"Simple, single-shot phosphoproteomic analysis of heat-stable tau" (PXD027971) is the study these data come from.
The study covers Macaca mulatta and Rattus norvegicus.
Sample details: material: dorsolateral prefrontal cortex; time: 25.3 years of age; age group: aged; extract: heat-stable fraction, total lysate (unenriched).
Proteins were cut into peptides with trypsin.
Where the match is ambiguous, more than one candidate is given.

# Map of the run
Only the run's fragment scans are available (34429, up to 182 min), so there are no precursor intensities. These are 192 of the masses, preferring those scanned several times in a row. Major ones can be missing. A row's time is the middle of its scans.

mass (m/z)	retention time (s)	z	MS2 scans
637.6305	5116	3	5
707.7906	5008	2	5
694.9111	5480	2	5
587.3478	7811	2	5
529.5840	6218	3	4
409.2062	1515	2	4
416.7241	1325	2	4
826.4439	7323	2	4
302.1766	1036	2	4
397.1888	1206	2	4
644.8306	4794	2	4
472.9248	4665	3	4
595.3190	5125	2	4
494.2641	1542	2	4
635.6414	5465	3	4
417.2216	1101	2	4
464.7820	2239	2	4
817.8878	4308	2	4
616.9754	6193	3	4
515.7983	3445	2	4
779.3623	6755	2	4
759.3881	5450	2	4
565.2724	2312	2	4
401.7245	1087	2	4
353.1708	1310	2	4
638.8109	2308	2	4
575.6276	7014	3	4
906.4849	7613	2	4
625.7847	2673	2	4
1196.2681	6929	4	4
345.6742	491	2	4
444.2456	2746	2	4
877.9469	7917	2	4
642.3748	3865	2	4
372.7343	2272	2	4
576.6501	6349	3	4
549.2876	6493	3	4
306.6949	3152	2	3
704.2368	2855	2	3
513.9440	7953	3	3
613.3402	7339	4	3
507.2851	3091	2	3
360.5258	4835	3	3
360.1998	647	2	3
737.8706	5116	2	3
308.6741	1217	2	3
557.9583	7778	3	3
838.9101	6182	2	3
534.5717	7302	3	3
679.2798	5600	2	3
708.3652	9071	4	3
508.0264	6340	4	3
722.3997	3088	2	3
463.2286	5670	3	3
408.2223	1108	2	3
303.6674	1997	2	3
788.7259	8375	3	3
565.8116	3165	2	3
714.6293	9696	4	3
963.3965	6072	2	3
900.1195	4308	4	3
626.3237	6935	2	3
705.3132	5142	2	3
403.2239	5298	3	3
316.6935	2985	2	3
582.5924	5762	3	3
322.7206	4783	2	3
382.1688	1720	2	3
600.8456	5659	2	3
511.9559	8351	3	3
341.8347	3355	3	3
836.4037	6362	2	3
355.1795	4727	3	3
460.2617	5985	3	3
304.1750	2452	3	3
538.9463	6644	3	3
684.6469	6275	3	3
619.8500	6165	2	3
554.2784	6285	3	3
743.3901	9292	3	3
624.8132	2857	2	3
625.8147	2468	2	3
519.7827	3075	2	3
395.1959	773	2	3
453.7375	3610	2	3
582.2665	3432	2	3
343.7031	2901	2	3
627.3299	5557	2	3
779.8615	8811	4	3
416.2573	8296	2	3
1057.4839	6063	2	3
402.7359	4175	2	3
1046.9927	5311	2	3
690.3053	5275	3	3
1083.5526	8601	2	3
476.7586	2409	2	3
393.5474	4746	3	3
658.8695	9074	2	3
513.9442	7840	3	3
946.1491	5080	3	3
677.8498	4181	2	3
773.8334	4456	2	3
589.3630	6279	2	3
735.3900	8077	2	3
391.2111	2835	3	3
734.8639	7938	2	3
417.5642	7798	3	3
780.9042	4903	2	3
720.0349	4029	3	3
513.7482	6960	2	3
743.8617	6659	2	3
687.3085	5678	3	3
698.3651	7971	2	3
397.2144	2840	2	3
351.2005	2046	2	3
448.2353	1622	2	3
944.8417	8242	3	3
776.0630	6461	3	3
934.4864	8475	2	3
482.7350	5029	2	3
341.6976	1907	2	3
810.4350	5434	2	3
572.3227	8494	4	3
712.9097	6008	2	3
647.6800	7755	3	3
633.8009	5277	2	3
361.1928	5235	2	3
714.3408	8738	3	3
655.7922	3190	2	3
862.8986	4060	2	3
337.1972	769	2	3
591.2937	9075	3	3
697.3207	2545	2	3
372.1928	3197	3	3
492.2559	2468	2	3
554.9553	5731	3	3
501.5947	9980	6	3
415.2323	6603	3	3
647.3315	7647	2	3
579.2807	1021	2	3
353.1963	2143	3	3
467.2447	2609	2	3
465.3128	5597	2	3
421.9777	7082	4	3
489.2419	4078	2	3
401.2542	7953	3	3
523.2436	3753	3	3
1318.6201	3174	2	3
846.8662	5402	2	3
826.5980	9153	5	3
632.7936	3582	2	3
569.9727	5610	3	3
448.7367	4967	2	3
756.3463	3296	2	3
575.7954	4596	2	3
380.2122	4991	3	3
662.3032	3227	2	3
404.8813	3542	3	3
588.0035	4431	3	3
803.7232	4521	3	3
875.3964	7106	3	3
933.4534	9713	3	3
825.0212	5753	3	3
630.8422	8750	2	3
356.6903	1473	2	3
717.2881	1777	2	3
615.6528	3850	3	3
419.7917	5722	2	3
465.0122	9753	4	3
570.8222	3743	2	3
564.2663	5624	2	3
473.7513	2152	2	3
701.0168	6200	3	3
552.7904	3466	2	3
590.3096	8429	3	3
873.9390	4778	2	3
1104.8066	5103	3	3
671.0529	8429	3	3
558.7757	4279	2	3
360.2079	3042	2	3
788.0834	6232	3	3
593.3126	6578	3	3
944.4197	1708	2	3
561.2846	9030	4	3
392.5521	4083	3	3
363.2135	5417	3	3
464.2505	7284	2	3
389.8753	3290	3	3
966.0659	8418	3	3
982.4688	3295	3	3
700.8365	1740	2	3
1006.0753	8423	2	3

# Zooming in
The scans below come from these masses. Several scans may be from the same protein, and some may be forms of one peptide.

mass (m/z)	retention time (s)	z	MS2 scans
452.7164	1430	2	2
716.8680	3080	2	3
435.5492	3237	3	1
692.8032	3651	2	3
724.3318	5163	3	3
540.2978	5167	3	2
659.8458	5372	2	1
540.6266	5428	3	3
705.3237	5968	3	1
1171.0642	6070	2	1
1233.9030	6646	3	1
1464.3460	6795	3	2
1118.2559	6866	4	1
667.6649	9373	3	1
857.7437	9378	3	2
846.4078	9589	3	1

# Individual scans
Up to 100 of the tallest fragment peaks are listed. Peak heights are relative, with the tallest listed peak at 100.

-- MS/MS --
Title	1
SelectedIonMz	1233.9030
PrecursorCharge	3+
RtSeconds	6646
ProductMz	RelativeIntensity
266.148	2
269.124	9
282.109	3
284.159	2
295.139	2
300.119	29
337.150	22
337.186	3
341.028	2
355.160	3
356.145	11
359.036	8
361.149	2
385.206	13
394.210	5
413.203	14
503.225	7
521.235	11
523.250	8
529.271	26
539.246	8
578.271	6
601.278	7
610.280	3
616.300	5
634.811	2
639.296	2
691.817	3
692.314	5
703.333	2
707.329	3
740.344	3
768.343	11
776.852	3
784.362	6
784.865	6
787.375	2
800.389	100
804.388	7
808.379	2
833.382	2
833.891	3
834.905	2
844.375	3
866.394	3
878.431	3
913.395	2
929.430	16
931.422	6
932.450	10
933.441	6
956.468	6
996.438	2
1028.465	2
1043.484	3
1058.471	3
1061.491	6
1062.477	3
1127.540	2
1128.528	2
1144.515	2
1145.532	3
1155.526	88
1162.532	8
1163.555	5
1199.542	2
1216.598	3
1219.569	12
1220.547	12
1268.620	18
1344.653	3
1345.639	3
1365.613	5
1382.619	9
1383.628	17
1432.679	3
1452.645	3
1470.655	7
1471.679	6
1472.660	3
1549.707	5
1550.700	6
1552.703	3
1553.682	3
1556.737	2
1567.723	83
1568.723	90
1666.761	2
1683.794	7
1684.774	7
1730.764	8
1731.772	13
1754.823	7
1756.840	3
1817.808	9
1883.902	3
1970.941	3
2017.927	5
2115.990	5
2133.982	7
Peptide candidates:
1. EPQPSPPAQETGYSTLAQSYPSDLPEEPSSPQER (99%)
From: Microtubule-associated protein (EGK_04746, G7N8T0)
Marked peaks:
PPA internal	266.15
PSD-18 internal	282.11
PSD internal	300.12
b3-18	337.15
b3	355.16
PEE internal	356.15
PPAQ internal	394.21
PSDL internal	413.20
b5-18	521.24
PPAQE internal	523.25
y4	529.27
b5	539.25
y10^2+	578.27
y5	616.30
y11^2+	634.81
PSDLPE internal	639.30
y12^2+	692.31
y6	703.33
y14^2+	784.36
y14^2+ iso1	784.87
b8-17	787.38
y7	800.39
b8	804.39
y8	929.43
b9	932.45
b10-18	1043.48
y9	1058.47
b10	1061.49
b11-18	1144.52
b11-17	1145.53
y10	1155.53
b11	1162.53
b12	1219.57
y11	1268.62
b13-17	1365.61
b13	1382.62
y12	1383.63
b14-17	1452.65
y13	1470.66
y14-18	1549.71
y14-17	1550.70
b15-18	1552.70
b15-17	1553.68
y14	1567.72
y14 iso1	1568.72
b16-17	1666.76
b16	1683.79
y15	1730.76
y15 iso1	1731.77
b17	1754.82
y16	1817.81
b20-17	2115.99

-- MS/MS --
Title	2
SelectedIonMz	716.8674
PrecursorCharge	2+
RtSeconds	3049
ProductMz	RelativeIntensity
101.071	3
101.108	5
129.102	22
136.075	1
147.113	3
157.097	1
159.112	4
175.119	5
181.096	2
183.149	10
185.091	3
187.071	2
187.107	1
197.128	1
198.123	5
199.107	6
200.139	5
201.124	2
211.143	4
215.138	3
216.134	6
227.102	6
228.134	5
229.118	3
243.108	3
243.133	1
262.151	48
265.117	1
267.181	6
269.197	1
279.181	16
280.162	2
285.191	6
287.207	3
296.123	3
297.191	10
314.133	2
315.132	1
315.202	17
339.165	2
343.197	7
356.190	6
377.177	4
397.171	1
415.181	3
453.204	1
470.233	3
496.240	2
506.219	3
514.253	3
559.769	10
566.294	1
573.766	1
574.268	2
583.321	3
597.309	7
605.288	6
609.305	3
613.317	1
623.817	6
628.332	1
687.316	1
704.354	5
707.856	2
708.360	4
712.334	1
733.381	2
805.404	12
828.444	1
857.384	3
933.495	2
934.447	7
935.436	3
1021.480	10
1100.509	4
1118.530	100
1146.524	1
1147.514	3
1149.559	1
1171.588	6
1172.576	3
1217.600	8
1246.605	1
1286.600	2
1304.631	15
Peptide candidates:
1. KSVPSETVVEDSR (99%)
From: Microtubule-associated protein (EGK_04746, G7N8T0)
Marked peaks:
a1	101.11
PS-28 internal	157.10
SV-28 internal	159.11
y1	175.12
PS internal	185.09
SV internal	187.11
VP internal	197.13
b2-18	198.12
b2-17	199.11
TV internal	201.12
b2	216.13
VE internal	229.12
y2	262.15
a3	287.21
PSE-18 internal	296.12
b3-18	297.19
PSE internal	314.13
b3	315.20
b7-18^2+	356.19
y3	377.18
PSET internal	415.18
y4	506.22
PSETV internal	514.25
y10^2+	559.77
y5	605.29
y11^2+	609.31
PSETVV internal	613.32
b6	628.33
y6	704.35
precursor-18^2+	707.86
precursor-17^2+	708.36
y7	805.40
b8	828.44
y8	934.45
y9	1021.48
y10	1118.53
b11	1171.59
y11	1217.60
y12	1304.63

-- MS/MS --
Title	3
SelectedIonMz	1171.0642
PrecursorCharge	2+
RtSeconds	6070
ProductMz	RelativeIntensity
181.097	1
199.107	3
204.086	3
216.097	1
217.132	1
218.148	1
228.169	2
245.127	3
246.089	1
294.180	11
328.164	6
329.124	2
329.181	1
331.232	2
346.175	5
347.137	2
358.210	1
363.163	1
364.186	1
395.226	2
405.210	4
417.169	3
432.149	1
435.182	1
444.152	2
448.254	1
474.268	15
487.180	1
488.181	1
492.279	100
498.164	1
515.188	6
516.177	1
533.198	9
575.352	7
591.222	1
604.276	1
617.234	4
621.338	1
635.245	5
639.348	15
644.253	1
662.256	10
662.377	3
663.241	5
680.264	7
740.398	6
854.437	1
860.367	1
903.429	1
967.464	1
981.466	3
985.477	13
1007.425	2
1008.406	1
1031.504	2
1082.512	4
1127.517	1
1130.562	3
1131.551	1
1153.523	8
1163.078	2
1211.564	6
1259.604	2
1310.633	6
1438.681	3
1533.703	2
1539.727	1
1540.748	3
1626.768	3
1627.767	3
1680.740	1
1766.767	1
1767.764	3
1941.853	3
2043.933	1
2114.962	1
Peptide candidates:
1. VKATGEESTQVETSCESPFLAK (99%)
From: Microtubule-associated protein (EGK_04746, G7N8T0)
Marked peaks:
y2	218.15
b2	228.17
y3	331.23
y5	575.35
y6	662.38
b9	903.43
y9	981.47
b10	1031.50
y10	1082.51
b11	1130.56
y11	1211.56
b12	1259.60
y12	1310.63
y13	1438.68
y14	1539.73
y15	1626.77
y15 iso1	1627.77
b17	1766.77
b17 iso1	1767.76
y18	1941.85

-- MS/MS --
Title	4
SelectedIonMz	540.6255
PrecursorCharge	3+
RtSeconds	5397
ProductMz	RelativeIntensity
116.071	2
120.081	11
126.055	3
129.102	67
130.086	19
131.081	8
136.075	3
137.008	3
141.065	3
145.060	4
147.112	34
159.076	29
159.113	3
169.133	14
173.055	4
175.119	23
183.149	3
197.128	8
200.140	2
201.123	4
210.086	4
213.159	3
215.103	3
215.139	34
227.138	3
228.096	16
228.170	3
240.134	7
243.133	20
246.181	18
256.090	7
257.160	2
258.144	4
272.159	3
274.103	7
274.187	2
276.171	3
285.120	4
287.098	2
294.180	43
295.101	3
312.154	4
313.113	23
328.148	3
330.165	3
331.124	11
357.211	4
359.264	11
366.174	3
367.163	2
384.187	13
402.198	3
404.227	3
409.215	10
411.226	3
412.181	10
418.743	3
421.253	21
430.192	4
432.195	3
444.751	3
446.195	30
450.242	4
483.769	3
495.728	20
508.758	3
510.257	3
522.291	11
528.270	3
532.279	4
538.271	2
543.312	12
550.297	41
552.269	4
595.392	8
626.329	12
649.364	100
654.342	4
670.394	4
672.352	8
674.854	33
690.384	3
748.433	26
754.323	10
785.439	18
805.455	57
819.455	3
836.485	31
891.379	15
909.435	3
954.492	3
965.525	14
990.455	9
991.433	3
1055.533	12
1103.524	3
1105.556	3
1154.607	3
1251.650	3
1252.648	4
Peptide candidates:
1. TGLPPVTDEN[+0.9840]HVIVK (95%)
From: Microtubule-associated protein (EGK_04746, G7N8T0)
Marked peaks:
y1-18	129.10
y1-17	130.09
a2	131.08
b2-18	141.07
y1	147.11
b2	159.08
y2-18	228.17
y2	246.18
b3	272.16
y3	359.26
y7-18^2+	411.23
y12^3+	450.24
y9^2+	528.27
y5	595.39
y11^2+	626.33
y12^2+	674.85
y8	954.49
y9	1055.53
y10	1154.61
y11	1251.65
y11 iso1	1252.65

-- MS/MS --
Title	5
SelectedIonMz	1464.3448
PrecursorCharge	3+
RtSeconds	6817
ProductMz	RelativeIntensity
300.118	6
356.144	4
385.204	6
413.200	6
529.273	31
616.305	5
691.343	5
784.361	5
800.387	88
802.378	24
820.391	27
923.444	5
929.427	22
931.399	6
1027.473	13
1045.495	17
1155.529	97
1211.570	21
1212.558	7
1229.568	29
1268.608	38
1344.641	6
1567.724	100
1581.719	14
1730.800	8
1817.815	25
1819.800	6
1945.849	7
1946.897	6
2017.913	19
Peptide candidates:
1. EFQTGKEPQPSPPAQETGYSTLAQ[+0.9840]SYPSDLPEEPSSPQER (40%)
2. EFQTGKEPQPSPPAQETGYSTLAQSYPSDLPEEPSSPQER via the M+1 peak (25%)
3. EFQTGKEPQPSPPAQ[+0.9840]ETGYSTLAQSYPSDLPEEPSSPQER (15%)
From: Microtubule-associated protein (EGK_04746, G7N8T0)
Marked peaks for the leading candidate:
PSD internal	300.12
PEE internal	356.14
PSDL internal	413.20
y4	529.27
y5	616.31
b6	691.34
y14^2+	784.36
y7	800.39
b7-18	802.38
b7	820.39
y8	929.43
b9-18	1027.47
b9	1045.50
y10	1155.53
b11-18	1211.57
b11-17	1212.56
b11	1229.57
y11	1268.61
y14	1567.72
y29^2+	1581.72
y15	1730.80
y16	1817.82
y18	2017.91

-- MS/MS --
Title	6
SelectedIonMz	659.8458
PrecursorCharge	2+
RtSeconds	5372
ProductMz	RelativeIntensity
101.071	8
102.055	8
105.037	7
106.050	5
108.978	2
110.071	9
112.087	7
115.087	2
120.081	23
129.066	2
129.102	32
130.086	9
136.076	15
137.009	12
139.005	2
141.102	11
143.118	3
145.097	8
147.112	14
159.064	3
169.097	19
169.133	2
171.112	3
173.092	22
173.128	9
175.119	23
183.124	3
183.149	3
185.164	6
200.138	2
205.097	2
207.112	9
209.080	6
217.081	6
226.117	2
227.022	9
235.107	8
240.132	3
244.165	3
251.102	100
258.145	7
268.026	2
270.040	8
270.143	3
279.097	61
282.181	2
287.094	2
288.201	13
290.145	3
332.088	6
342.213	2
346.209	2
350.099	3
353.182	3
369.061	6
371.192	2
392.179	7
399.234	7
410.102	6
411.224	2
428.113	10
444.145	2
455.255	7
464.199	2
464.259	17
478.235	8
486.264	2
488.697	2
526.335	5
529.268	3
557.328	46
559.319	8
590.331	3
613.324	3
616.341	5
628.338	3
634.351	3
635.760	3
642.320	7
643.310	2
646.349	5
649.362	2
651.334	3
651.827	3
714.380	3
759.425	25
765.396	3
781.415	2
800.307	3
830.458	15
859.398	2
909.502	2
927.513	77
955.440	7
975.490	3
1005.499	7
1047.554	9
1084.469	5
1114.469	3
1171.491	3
Peptide candidates:
1. DYLPATTPALEK (99%)
From: Microtubule-associated protein (EGK_04746, G7N8T0)
Marked peaks:
imm E	102.06
y1-18	129.10
y1-17	130.09
imm Y	136.08
PA-28 internal	141.10
AT-28 internal	145.10
y1	147.11
PA internal	169.10
AT internal	173.09
a2	251.10
y2-18	258.15
PAT internal	270.14
b2	279.10
LPA internal	282.18
PATT internal	371.19
b3	392.18
PALE internal	411.22
y9-18^2+	455.26
y9^2+	464.26
y5	557.33
b6-18	643.31
precursor-17^2+	651.33
y7	759.43
y8	830.46
y9-18	909.50
y9	927.51

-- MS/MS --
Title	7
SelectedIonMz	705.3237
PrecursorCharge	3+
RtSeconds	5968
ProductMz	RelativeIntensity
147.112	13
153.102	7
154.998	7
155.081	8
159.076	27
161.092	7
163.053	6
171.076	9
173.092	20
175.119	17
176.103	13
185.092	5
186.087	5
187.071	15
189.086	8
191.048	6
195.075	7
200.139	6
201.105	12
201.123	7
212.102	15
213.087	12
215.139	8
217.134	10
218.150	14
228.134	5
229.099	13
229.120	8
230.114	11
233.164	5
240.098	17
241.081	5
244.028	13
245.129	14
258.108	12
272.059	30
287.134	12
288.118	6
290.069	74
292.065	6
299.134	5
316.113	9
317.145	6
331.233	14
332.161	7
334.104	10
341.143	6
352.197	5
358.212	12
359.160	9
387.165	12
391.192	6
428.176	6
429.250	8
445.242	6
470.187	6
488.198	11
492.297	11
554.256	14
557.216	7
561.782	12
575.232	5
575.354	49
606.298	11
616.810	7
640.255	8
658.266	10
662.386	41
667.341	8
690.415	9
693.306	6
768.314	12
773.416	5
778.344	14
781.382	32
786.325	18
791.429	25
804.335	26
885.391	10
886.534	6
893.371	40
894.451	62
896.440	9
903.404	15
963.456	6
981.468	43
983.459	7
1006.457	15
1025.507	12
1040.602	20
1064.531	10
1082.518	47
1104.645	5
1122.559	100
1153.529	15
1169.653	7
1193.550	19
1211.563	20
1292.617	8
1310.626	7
Compared with scan 3, the neutral mass is about 227.16 Da lighter. The peaks in common include that scan's y2, y3, y5, y6, y9, y10, y11 and y12. Moved by the same mass: that scan's b10 to 804.34 (b8 here), b11 to 903.40 (b9 here).
Peptide candidates:
1. ATGEESTQVETSCESPFLAK (99%)
From: Microtubule-associated protein (EGK_04746, G7N8T0)
Marked peaks:
y1	147.11
b2-18	155.08
b2	173.09
y2-18	200.14
y2-17	201.12
b3-18	212.10
y2	218.15
b3	230.11
TGE internal	288.12
STQ-18 internal	299.13
GEE internal	316.11
STQ internal	317.15
y3	331.23
SPF internal	332.16
b4-18	341.14
PFL internal	358.21
b4	359.16
PFLA internal	429.25
SPFL internal	445.24
b5-18	470.19
b5	488.20
b6-18	557.22
b6	575.23
y5	575.35
b7-18	658.27
y6	662.39
y7-18	773.42
b8-18	786.33
y7	791.43
b8	804.34
b9-18	885.39
b9	903.40
y9-18	963.46
y9	981.47
y10	1082.52
y11-18	1193.55
y11	1211.56
y12-18	1292.62
y12	1310.63

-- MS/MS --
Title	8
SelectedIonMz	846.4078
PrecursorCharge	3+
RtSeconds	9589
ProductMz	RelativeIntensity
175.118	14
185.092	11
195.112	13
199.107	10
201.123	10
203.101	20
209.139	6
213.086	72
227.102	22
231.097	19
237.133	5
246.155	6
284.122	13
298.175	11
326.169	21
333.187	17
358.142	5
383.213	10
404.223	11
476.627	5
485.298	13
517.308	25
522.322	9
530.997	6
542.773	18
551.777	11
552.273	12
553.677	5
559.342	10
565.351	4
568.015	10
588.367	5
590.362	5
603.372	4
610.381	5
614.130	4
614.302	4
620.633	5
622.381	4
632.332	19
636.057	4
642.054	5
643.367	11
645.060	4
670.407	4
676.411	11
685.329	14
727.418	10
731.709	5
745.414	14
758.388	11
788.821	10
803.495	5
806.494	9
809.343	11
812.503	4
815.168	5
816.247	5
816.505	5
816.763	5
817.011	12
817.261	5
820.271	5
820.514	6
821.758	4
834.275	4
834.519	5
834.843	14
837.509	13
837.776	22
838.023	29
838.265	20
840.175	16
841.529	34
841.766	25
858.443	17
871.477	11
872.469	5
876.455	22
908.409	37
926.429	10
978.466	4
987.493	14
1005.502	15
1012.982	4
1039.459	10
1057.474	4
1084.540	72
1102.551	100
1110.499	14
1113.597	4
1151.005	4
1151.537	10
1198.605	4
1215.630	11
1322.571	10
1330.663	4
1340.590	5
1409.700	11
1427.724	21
Peptide candidates:
1. DFYKN[-17.0265]GTVMAPDLPEMLDLAGTR (65%)
From: Microtubule-associated protein (EGK_04746, G7N8T0), if the peptide is right
Marked peaks:
y1	175.12
PD-28 internal	185.09
PE-28 internal	199.11
TV internal	201.12
PD internal	213.09
PE internal	227.10
APD internal	284.12
PDL internal	326.17
y3	333.19
PEM internal	358.14
y4	404.22
y5	517.31
y10-18^2+	542.77
y10^2+	551.78
y6	632.33
y7-18	727.42
y7	745.41
b7	809.34
y8-18	858.44
y8	876.46
b8	908.41
y9-18	987.49
y9	1005.50
b9	1039.46
y10-18	1084.54
y10	1102.55
b10	1110.50
y11-17	1198.61
y11	1215.63
b12	1322.57
y12	1330.66
y13-18	1409.70
y13	1427.72

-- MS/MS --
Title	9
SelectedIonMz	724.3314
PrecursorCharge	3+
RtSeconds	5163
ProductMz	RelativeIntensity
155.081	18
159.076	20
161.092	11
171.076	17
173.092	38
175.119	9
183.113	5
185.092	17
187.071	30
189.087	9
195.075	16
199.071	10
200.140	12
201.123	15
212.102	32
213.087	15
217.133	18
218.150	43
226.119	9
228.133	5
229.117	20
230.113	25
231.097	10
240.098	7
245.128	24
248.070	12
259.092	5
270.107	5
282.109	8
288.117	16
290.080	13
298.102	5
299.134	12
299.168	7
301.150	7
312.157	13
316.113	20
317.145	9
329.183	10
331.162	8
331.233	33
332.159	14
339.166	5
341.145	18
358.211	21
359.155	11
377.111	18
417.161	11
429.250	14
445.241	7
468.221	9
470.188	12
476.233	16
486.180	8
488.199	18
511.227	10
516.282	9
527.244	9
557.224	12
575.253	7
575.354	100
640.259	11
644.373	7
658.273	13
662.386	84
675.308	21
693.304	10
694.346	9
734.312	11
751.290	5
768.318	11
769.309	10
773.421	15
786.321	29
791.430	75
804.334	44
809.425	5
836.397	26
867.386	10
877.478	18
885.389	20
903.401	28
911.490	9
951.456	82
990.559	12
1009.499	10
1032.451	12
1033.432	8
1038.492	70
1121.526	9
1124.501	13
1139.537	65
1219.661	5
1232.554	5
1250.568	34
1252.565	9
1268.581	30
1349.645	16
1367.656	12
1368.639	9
Against scan 7, the neutral mass is about 57.02 Da heavier. The peaks in common include scan 7's b5, b8, b9, y2, y3, y5, y6 and y7. Shifted by that mass: that scan's y9 to 1038.49, y10 to 1139.54, y11 to 1268.58, y12 to 1367.66.
Peptide candidates:
1. ATGEESTQVETSC[+57.0215]ESPFLAK (99%)
From: Microtubule-associated protein (EGK_04746, G7N8T0)
Marked peaks:
b2-18	155.08
TG internal	159.08
ST-28 internal	161.09
ST-18 internal	171.08
b2	173.09
SP internal	185.09
GE internal	187.07
ST internal	189.09
y2-18	200.14
y2-17	201.12
b3-18	212.10
ET-18 internal	213.09
PF-28 internal	217.13
y2	218.15
QV internal	228.13
VE internal	229.12
b3	230.11
ET internal	231.10
PF internal	245.13
SC[+57.0215] internal	248.07
EE internal	259.09
TGE-18 internal	270.11
TGE internal	288.12
C[+57.0215]E internal	290.08
GEE-18 internal	298.10
STQ-18 internal	299.13
GEE internal	316.11
STQ internal	317.15
TQV internal	329.18
a4	331.16
y3	331.23
SPF internal	332.16
b4-18	341.15
PFL internal	358.21
b4	359.16
SC[+57.0215]E internal	377.11
TGEE internal	417.16
PFLA internal	429.25
SPFL internal	445.24
b5-18	470.19
y8^2+	476.23
b5	488.20
b6-18	557.22
y5	575.35
y6-18	644.37
b7-18	658.27
y6	662.39
y7-18	773.42
b8-18	786.32
y7	791.43
b8	804.33
b9-18	885.39
b9	903.40
y8	951.46
b10	1032.45
y9	1038.49
y10-18	1121.53
y10	1139.54
y11-18	1250.57
y11	1268.58
y12-18	1349.65
y12	1367.66

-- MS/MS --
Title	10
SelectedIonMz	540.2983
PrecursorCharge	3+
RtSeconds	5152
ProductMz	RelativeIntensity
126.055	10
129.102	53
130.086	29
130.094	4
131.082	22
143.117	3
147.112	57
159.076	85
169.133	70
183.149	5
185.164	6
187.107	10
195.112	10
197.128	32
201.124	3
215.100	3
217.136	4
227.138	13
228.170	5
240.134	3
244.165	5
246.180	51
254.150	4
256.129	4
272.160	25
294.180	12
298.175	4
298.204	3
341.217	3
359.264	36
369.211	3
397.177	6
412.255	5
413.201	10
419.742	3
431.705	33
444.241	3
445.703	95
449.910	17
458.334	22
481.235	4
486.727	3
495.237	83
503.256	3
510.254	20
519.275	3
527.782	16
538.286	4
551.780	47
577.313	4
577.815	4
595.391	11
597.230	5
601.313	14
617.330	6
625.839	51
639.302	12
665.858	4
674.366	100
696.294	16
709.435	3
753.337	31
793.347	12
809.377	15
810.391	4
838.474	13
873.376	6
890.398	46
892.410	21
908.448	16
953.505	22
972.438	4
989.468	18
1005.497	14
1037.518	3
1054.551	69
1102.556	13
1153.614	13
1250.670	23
Relative to scan 4, the neutral mass is about 0.98 Da lighter. Recurring here: that scan's b2, b3, y1, y2, y3 and y5. Shifted by that mass, divided by the ion's charge: that scan's y8 to 953.51, y9 to 1054.55, y9^2+ to 527.78, y10 to 1153.61, y11 to 1250.67.
Peptide candidates:
1. TGLPPVTDENHVIVK (99%)
From: Microtubule-associated protein (EGK_04746, G7N8T0)
Marked peaks:
y1-18	129.10
y1-17	130.09
a2	131.08
y1	147.11
b2	159.08
PV-28 internal	169.13
PP internal	195.11
PV internal	197.13
VT internal	201.12
y2-18	228.17
a3	244.17
y2	246.18
b3-18	254.15
b3	272.16
PPV internal	294.18
PVT internal	298.18
a4	341.22
y3	359.26
b4	369.21
PVTD internal	413.20
y7^2+	419.74
y12^3+	449.91
y4	458.33
PPVTD internal	510.25
y9^2+	527.78
y10^2+	577.31
y10^2+ iso1	577.82
y5	595.39
y11-17^2+	617.33
y11^2+	625.84
PPVTDE internal	639.30
y12-17^2+	665.86
y12^2+	674.37
y6	709.44
y7	838.47
y8	953.51
y9-17	1037.52
y9	1054.55
y10	1153.61
y11	1250.67

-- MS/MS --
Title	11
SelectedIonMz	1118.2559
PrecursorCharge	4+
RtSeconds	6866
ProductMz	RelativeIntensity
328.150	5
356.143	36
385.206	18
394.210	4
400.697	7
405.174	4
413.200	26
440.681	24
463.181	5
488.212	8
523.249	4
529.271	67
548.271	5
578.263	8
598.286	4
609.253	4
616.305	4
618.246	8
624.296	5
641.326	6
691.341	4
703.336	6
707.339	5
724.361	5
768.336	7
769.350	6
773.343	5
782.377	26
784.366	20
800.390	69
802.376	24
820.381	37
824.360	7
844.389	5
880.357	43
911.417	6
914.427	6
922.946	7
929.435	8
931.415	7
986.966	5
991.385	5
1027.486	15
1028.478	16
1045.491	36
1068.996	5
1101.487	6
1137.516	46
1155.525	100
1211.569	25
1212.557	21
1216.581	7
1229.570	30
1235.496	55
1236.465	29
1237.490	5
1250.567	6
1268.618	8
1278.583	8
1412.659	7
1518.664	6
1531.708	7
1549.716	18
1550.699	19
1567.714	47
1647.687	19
Peptide candidates:
1. EFQTGKEPQPSPPAQETGYS[+79.9663]TLAQSYPSDLPEEPSSPQER (35%)
2. EFQTGKEPQPSPPAQET[+79.9663]GYSTLAQSYPSDLPEEPSSPQER (20%)
3. EFQTGKEPQPSPPAQETGYST[+79.9663]LAQSYPSDLPEEPSSPQER (15%)
4. EFQTGKEPQPSPPAQETGYSTLAQS[+79.9663]YPSDLPEEPSSPQER (10%)
These differ only in where the modification sits.
From: Microtubule-associated protein (EGK_04746, G7N8T0), if the peptide is right
Marked peaks for the leading candidate:
PEE internal	356.14
PPAQ internal	394.21
y7^2+	400.70
b3	405.17
PSDL internal	413.20
YPSD internal	463.18
b4-18	488.21
b9^2+	523.25
y4	529.27
y10^2+	578.26
y5-18	598.29
y5	616.31
PPAQET internal	624.30
b6	691.34
y6	703.34
y7-18	782.38
y14^2+	784.37
y7	800.39
b7-18	802.38
b7	820.38
y8-18	911.42
y8	929.44
b9-18	1027.49
b9-17	1028.48
b9	1045.49
y10-18	1137.52
y10	1155.53
b11-18	1211.57
b11-17	1212.56
b11	1229.57
y11	1268.62
y14-18	1549.72
y14-17	1550.70
y14	1567.71

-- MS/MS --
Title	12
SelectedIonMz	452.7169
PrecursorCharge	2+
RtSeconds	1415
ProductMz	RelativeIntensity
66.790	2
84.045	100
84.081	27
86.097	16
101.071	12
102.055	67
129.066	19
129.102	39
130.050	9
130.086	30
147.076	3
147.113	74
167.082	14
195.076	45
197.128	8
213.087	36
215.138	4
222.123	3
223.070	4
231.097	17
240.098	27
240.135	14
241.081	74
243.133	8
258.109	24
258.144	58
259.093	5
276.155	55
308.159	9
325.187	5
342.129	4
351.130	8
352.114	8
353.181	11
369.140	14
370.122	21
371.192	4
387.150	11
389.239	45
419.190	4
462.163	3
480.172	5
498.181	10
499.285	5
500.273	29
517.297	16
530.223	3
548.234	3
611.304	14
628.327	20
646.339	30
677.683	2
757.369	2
Peptide candidates:
1. EEEQIEK (90%)
From: Microtubule-associated protein (EGK_04746, G7N8T0)
Marked peaks:
imm E-18	84.05
imm K-17	84.08
imm L/I	86.10
imm Q	101.07
a1	102.06
y1-18	129.10
y1-17	130.09
y1	147.11
IE-28 internal	215.14
a2	231.10
EQ-18 internal	240.10
b2-18	241.08
IE internal	243.13
EQ internal	258.11
y2-18	258.14
b2	259.09
y2	276.16
EQI-18 internal	353.18
EEQ-18 internal	369.14
b3-18	370.12
EQI internal	371.19
EEQ internal	387.15
y3	389.24
b4-18	498.18
y4-18	499.29
y4-17	500.27
y4	517.30
y5-18	628.33
y5	646.34
y6-18	757.37

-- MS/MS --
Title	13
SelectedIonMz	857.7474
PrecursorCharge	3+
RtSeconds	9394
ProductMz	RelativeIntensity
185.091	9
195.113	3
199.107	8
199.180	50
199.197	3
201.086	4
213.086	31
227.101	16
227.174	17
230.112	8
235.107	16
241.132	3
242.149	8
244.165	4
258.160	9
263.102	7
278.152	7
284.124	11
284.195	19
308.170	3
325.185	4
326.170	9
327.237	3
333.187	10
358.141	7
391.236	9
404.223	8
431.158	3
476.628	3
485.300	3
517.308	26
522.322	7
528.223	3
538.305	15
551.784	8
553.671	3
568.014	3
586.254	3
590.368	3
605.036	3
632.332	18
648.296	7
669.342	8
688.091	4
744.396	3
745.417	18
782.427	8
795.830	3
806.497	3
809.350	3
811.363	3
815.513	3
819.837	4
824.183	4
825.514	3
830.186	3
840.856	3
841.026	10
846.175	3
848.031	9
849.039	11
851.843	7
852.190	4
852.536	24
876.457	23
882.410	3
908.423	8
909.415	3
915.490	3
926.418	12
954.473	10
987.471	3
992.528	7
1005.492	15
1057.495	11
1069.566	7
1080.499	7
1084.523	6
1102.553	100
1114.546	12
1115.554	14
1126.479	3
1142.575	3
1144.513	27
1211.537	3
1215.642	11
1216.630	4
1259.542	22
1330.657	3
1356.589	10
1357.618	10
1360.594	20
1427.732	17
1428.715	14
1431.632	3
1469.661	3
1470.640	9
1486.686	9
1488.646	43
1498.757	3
Peptide candidates:
1. DFYKN[+0.9840]GTVM[+15.9949]APDLPEMLDLAGTR (90%)
From: Microtubule-associated protein (EGK_04746, G7N8T0)
Marked peaks:
AGT internal	230.11
a2	235.11
LAG internal	242.15
y2-18	258.16
b2	263.10
APD internal	284.12
PDL internal	326.17
y3	333.19
PEM internal	358.14
y4	404.22
M[+15.9949]APD internal	431.16
y5	517.31
b9-18^2+	528.22
y10^2+	551.78
PEMLD internal	586.25
y6	632.33
y7	745.42
b7-18	809.35
y8	876.46
b8-18	908.42
b8-17	909.42
b8	926.42
y9	1005.49
b10-64	1080.50
y10	1102.55
b10-18	1126.48
b10	1144.51
y11	1215.64
y12	1330.66
b12	1356.59
y13	1427.73
b13	1469.66
y14	1498.76

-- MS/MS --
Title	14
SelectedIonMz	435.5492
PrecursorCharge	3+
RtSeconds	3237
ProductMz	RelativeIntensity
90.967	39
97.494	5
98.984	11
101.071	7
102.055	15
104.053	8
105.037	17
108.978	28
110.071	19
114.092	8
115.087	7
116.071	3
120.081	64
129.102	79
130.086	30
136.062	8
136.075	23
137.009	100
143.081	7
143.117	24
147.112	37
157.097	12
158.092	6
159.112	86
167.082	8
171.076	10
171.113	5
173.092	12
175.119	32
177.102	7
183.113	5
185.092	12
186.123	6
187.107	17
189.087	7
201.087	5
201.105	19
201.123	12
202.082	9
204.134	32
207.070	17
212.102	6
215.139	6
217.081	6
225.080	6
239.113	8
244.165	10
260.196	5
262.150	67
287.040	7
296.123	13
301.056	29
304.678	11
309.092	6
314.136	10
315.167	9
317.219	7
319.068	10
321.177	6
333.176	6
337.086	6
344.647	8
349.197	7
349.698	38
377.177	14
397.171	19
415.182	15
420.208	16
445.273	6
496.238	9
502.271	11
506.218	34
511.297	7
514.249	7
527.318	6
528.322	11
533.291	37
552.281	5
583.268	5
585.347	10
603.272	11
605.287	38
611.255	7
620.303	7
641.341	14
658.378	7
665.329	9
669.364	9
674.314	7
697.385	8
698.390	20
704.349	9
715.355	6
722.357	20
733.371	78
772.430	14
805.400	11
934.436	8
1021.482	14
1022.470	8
Compared with scan 2, this peptide measures about 128.09 Da lighter. Recurring here: that scan's y1, y2, y3, y4, y5, y6, y7 and y9. Moved by the same mass: that scan's b3 to 187.11 (b2 here).
Peptide candidates:
1. SVPSETVVEDSR (99%)
From: Microtubule-associated protein (EGK_04746, G7N8T0)
Marked peaks:
imm E	102.06
y1-17	158.09
a2	159.11
y1	175.12
b2	187.11
y2	262.15
PSE-18 internal	296.12
PSE internal	314.14
y3	377.18
PSET internal	415.18
y4	506.22
PSETV internal	514.25
b6-18	583.27
y5	605.29
y6	704.35
y7	805.40
y9	1021.48

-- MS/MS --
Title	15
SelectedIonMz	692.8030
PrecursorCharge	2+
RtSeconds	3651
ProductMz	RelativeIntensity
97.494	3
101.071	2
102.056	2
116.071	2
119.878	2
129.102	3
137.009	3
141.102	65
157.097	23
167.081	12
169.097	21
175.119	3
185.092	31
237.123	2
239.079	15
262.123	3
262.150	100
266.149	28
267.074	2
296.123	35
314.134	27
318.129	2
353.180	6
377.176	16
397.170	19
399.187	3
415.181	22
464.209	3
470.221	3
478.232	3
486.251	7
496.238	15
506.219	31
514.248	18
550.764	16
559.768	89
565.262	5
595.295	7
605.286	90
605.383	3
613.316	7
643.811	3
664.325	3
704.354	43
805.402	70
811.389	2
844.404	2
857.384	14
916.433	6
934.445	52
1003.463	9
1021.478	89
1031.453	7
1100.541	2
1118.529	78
Against scan 14, this peptide measures about 79.97 Da heavier. Recurring here: that scan's y1, y2, y3, y4, y5, y6, y7 and y9. Moved by the same mass: scan 14's b2 to 267.07.
Peptide candidates:
1. S[+79.9663]VPSETVVEDSR (99%)
From: Microtubule-associated protein (EGK_04746, G7N8T0)
Marked peaks:
imm E	102.06
PS-28 internal	157.10
PS-18 internal	167.08
b2-98	169.10
y1	175.12
PS internal	185.09
a2	239.08
y2	262.15
b3-98	266.15
b2	267.07
PSE-18 internal	296.12
PSE internal	314.13
SET internal	318.13
b4-98	353.18
y3	377.18
PSET internal	415.18
y4	506.22
PSETV internal	514.25
y10-18^2+	550.76
y10^2+	559.77
y5	605.29
PSETVV internal	613.32
precursor-98^2+	643.81
y6	704.35
y7	805.40
y8-18	916.43
y8	934.45
y9-18	1003.46
y9	1021.48
y10	1118.53

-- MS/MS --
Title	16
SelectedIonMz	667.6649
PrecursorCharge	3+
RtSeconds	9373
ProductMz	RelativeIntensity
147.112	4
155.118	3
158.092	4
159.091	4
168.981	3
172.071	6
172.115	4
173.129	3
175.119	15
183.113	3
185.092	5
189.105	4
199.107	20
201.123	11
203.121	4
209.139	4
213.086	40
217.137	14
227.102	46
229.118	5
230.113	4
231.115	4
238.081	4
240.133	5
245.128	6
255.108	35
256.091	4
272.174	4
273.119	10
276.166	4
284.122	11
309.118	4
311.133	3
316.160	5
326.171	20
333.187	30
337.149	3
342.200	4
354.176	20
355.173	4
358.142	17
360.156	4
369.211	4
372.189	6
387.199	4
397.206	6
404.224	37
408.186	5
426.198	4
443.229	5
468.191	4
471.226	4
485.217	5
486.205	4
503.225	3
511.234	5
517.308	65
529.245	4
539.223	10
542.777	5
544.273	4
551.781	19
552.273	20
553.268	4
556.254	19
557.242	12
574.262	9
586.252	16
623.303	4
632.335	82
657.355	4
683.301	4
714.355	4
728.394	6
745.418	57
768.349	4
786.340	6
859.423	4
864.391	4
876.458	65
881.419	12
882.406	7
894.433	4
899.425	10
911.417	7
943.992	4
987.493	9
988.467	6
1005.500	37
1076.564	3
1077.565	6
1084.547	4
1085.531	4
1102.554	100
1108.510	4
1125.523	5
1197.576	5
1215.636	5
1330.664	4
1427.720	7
Relative to scan 13, this peptide measures about 570.25 Da lighter. The peaks in common include that scan's y7, y8, y9, y10, y10^2+, y11, y12 and y13. Shifted by that mass: scan 13's b10 to 574.26 (b6 here), b12 to 786.34 (b8 here), b13 to 899.43 (b9 here).
Peptide candidates:
1. NGTVMAPDLPEMLDLAGTR (99%)
From: Microtubule-associated protein (EGK_04746, G7N8T0)
Marked peaks:
y1-17	158.09
b2	172.07
TV-28 internal	173.13
y1	175.12
TV-18 internal	183.11
PD-28 internal	185.09
PE-28 internal	199.11
TV internal	201.12
VM-28 internal	203.12
PD internal	213.09
PE internal	227.10
DL internal	229.12
AGT internal	230.11
VM internal	231.12
b3-18	255.11
b3-17	256.09
b3	273.12
y2	276.17
APD internal	284.12
y3-17	316.16
PDL internal	326.17
y3	333.19
LDL internal	342.20
b4-18	354.18
PEM internal	358.14
MLD internal	360.16
b4	372.19
y4-17	387.20
APDL internal	397.21
y4	404.22
LPEM internal	471.23
b5-18	485.22
b5-17	486.21
b5	503.23
y5	517.31
y10-18^2+	542.78
y10^2+	551.78
b6-18	556.25
b6-17	557.24
b6	574.26
PEMLD internal	586.25
y6	632.34
PDLPEM internal	683.30
y13^2+	714.36
y7-17	728.39
y7	745.42
b8	786.34
y8	876.46
b9-18	881.42
b9-17	882.41
b9	899.43
y9-18	987.49
y9-17	988.47
y9	1005.50
y10-18	1084.55
y10-17	1085.53
y10	1102.55
b11	1125.52
y11	1215.64
y12	1330.66
y13	1427.72

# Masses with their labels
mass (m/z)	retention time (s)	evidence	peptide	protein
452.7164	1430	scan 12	EEEQIEK	Microtubule-associated protein (G7N8T0)
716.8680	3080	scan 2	KSVPSETVVEDSR	Microtubule-associated protein (G7N8T0)
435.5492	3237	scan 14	SVPSETVVEDSR	Microtubule-associated protein (G7N8T0)
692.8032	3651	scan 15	S[+79.9663]VPSETVVEDSR	Microtubule-associated protein (G7N8T0)
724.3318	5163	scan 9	ATGEESTQVETSC[+57.0215]ESPFLAK	Microtubule-associated protein (G7N8T0)
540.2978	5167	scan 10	TGLPPVTDENHVIVK	Microtubule-associated protein (G7N8T0)
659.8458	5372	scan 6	DYLPATTPALEK	Microtubule-associated protein (G7N8T0)
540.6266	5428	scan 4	TGLPPVTDEN[+0.9840]HVIVK	Microtubule-associated protein (G7N8T0)
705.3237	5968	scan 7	ATGEESTQVETSCESPFLAK	Microtubule-associated protein (G7N8T0)
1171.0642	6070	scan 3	VKATGEESTQVETSCESPFLAK	Microtubule-associated protein (G7N8T0)
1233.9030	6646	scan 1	EPQPSPPAQETGYSTLAQSYPSDLPEEPSSPQER	Microtubule-associated protein (G7N8T0)
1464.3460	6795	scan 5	EFQTGKEPQPSPPAQETGYSTLAQ[+0.9840]SYPSDLPEEPSSPQER (modification uncertain)	Microtubule-associated protein (G7N8T0)
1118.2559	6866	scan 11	EFQTGKEPQPSPPAQETGYS[+79.9663]TLAQSYPSDLPEEPSSPQER (only a guess)	Microtubule-associated protein (G7N8T0), if the peptide is right
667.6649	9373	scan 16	NGTVMAPDLPEMLDLAGTR	Microtubule-associated protein (G7N8T0)
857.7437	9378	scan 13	DFYKN[+0.9840]GTVM[+15.9949]APDLPEMLDLAGTR	Microtubule-associated protein (G7N8T0)
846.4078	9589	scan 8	DFYKN[-17.0265]GTVMAPDLPEMLDLAGTR (uncertain)	Microtubule-associated protein (G7N8T0), if the peptide is right

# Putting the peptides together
- Scans 1, 2, 3, 4, 5, 6, 7, 9, 10, 12, 13, 14, 15 and 16: 11 peptides of Microtubule-associated protein (EGK_04746, G7N8T0). These scans cover residues 619-658, 744-755, 765-816 and 832-859 of its 1827 residues. Scans 8 and 11 may belong here too.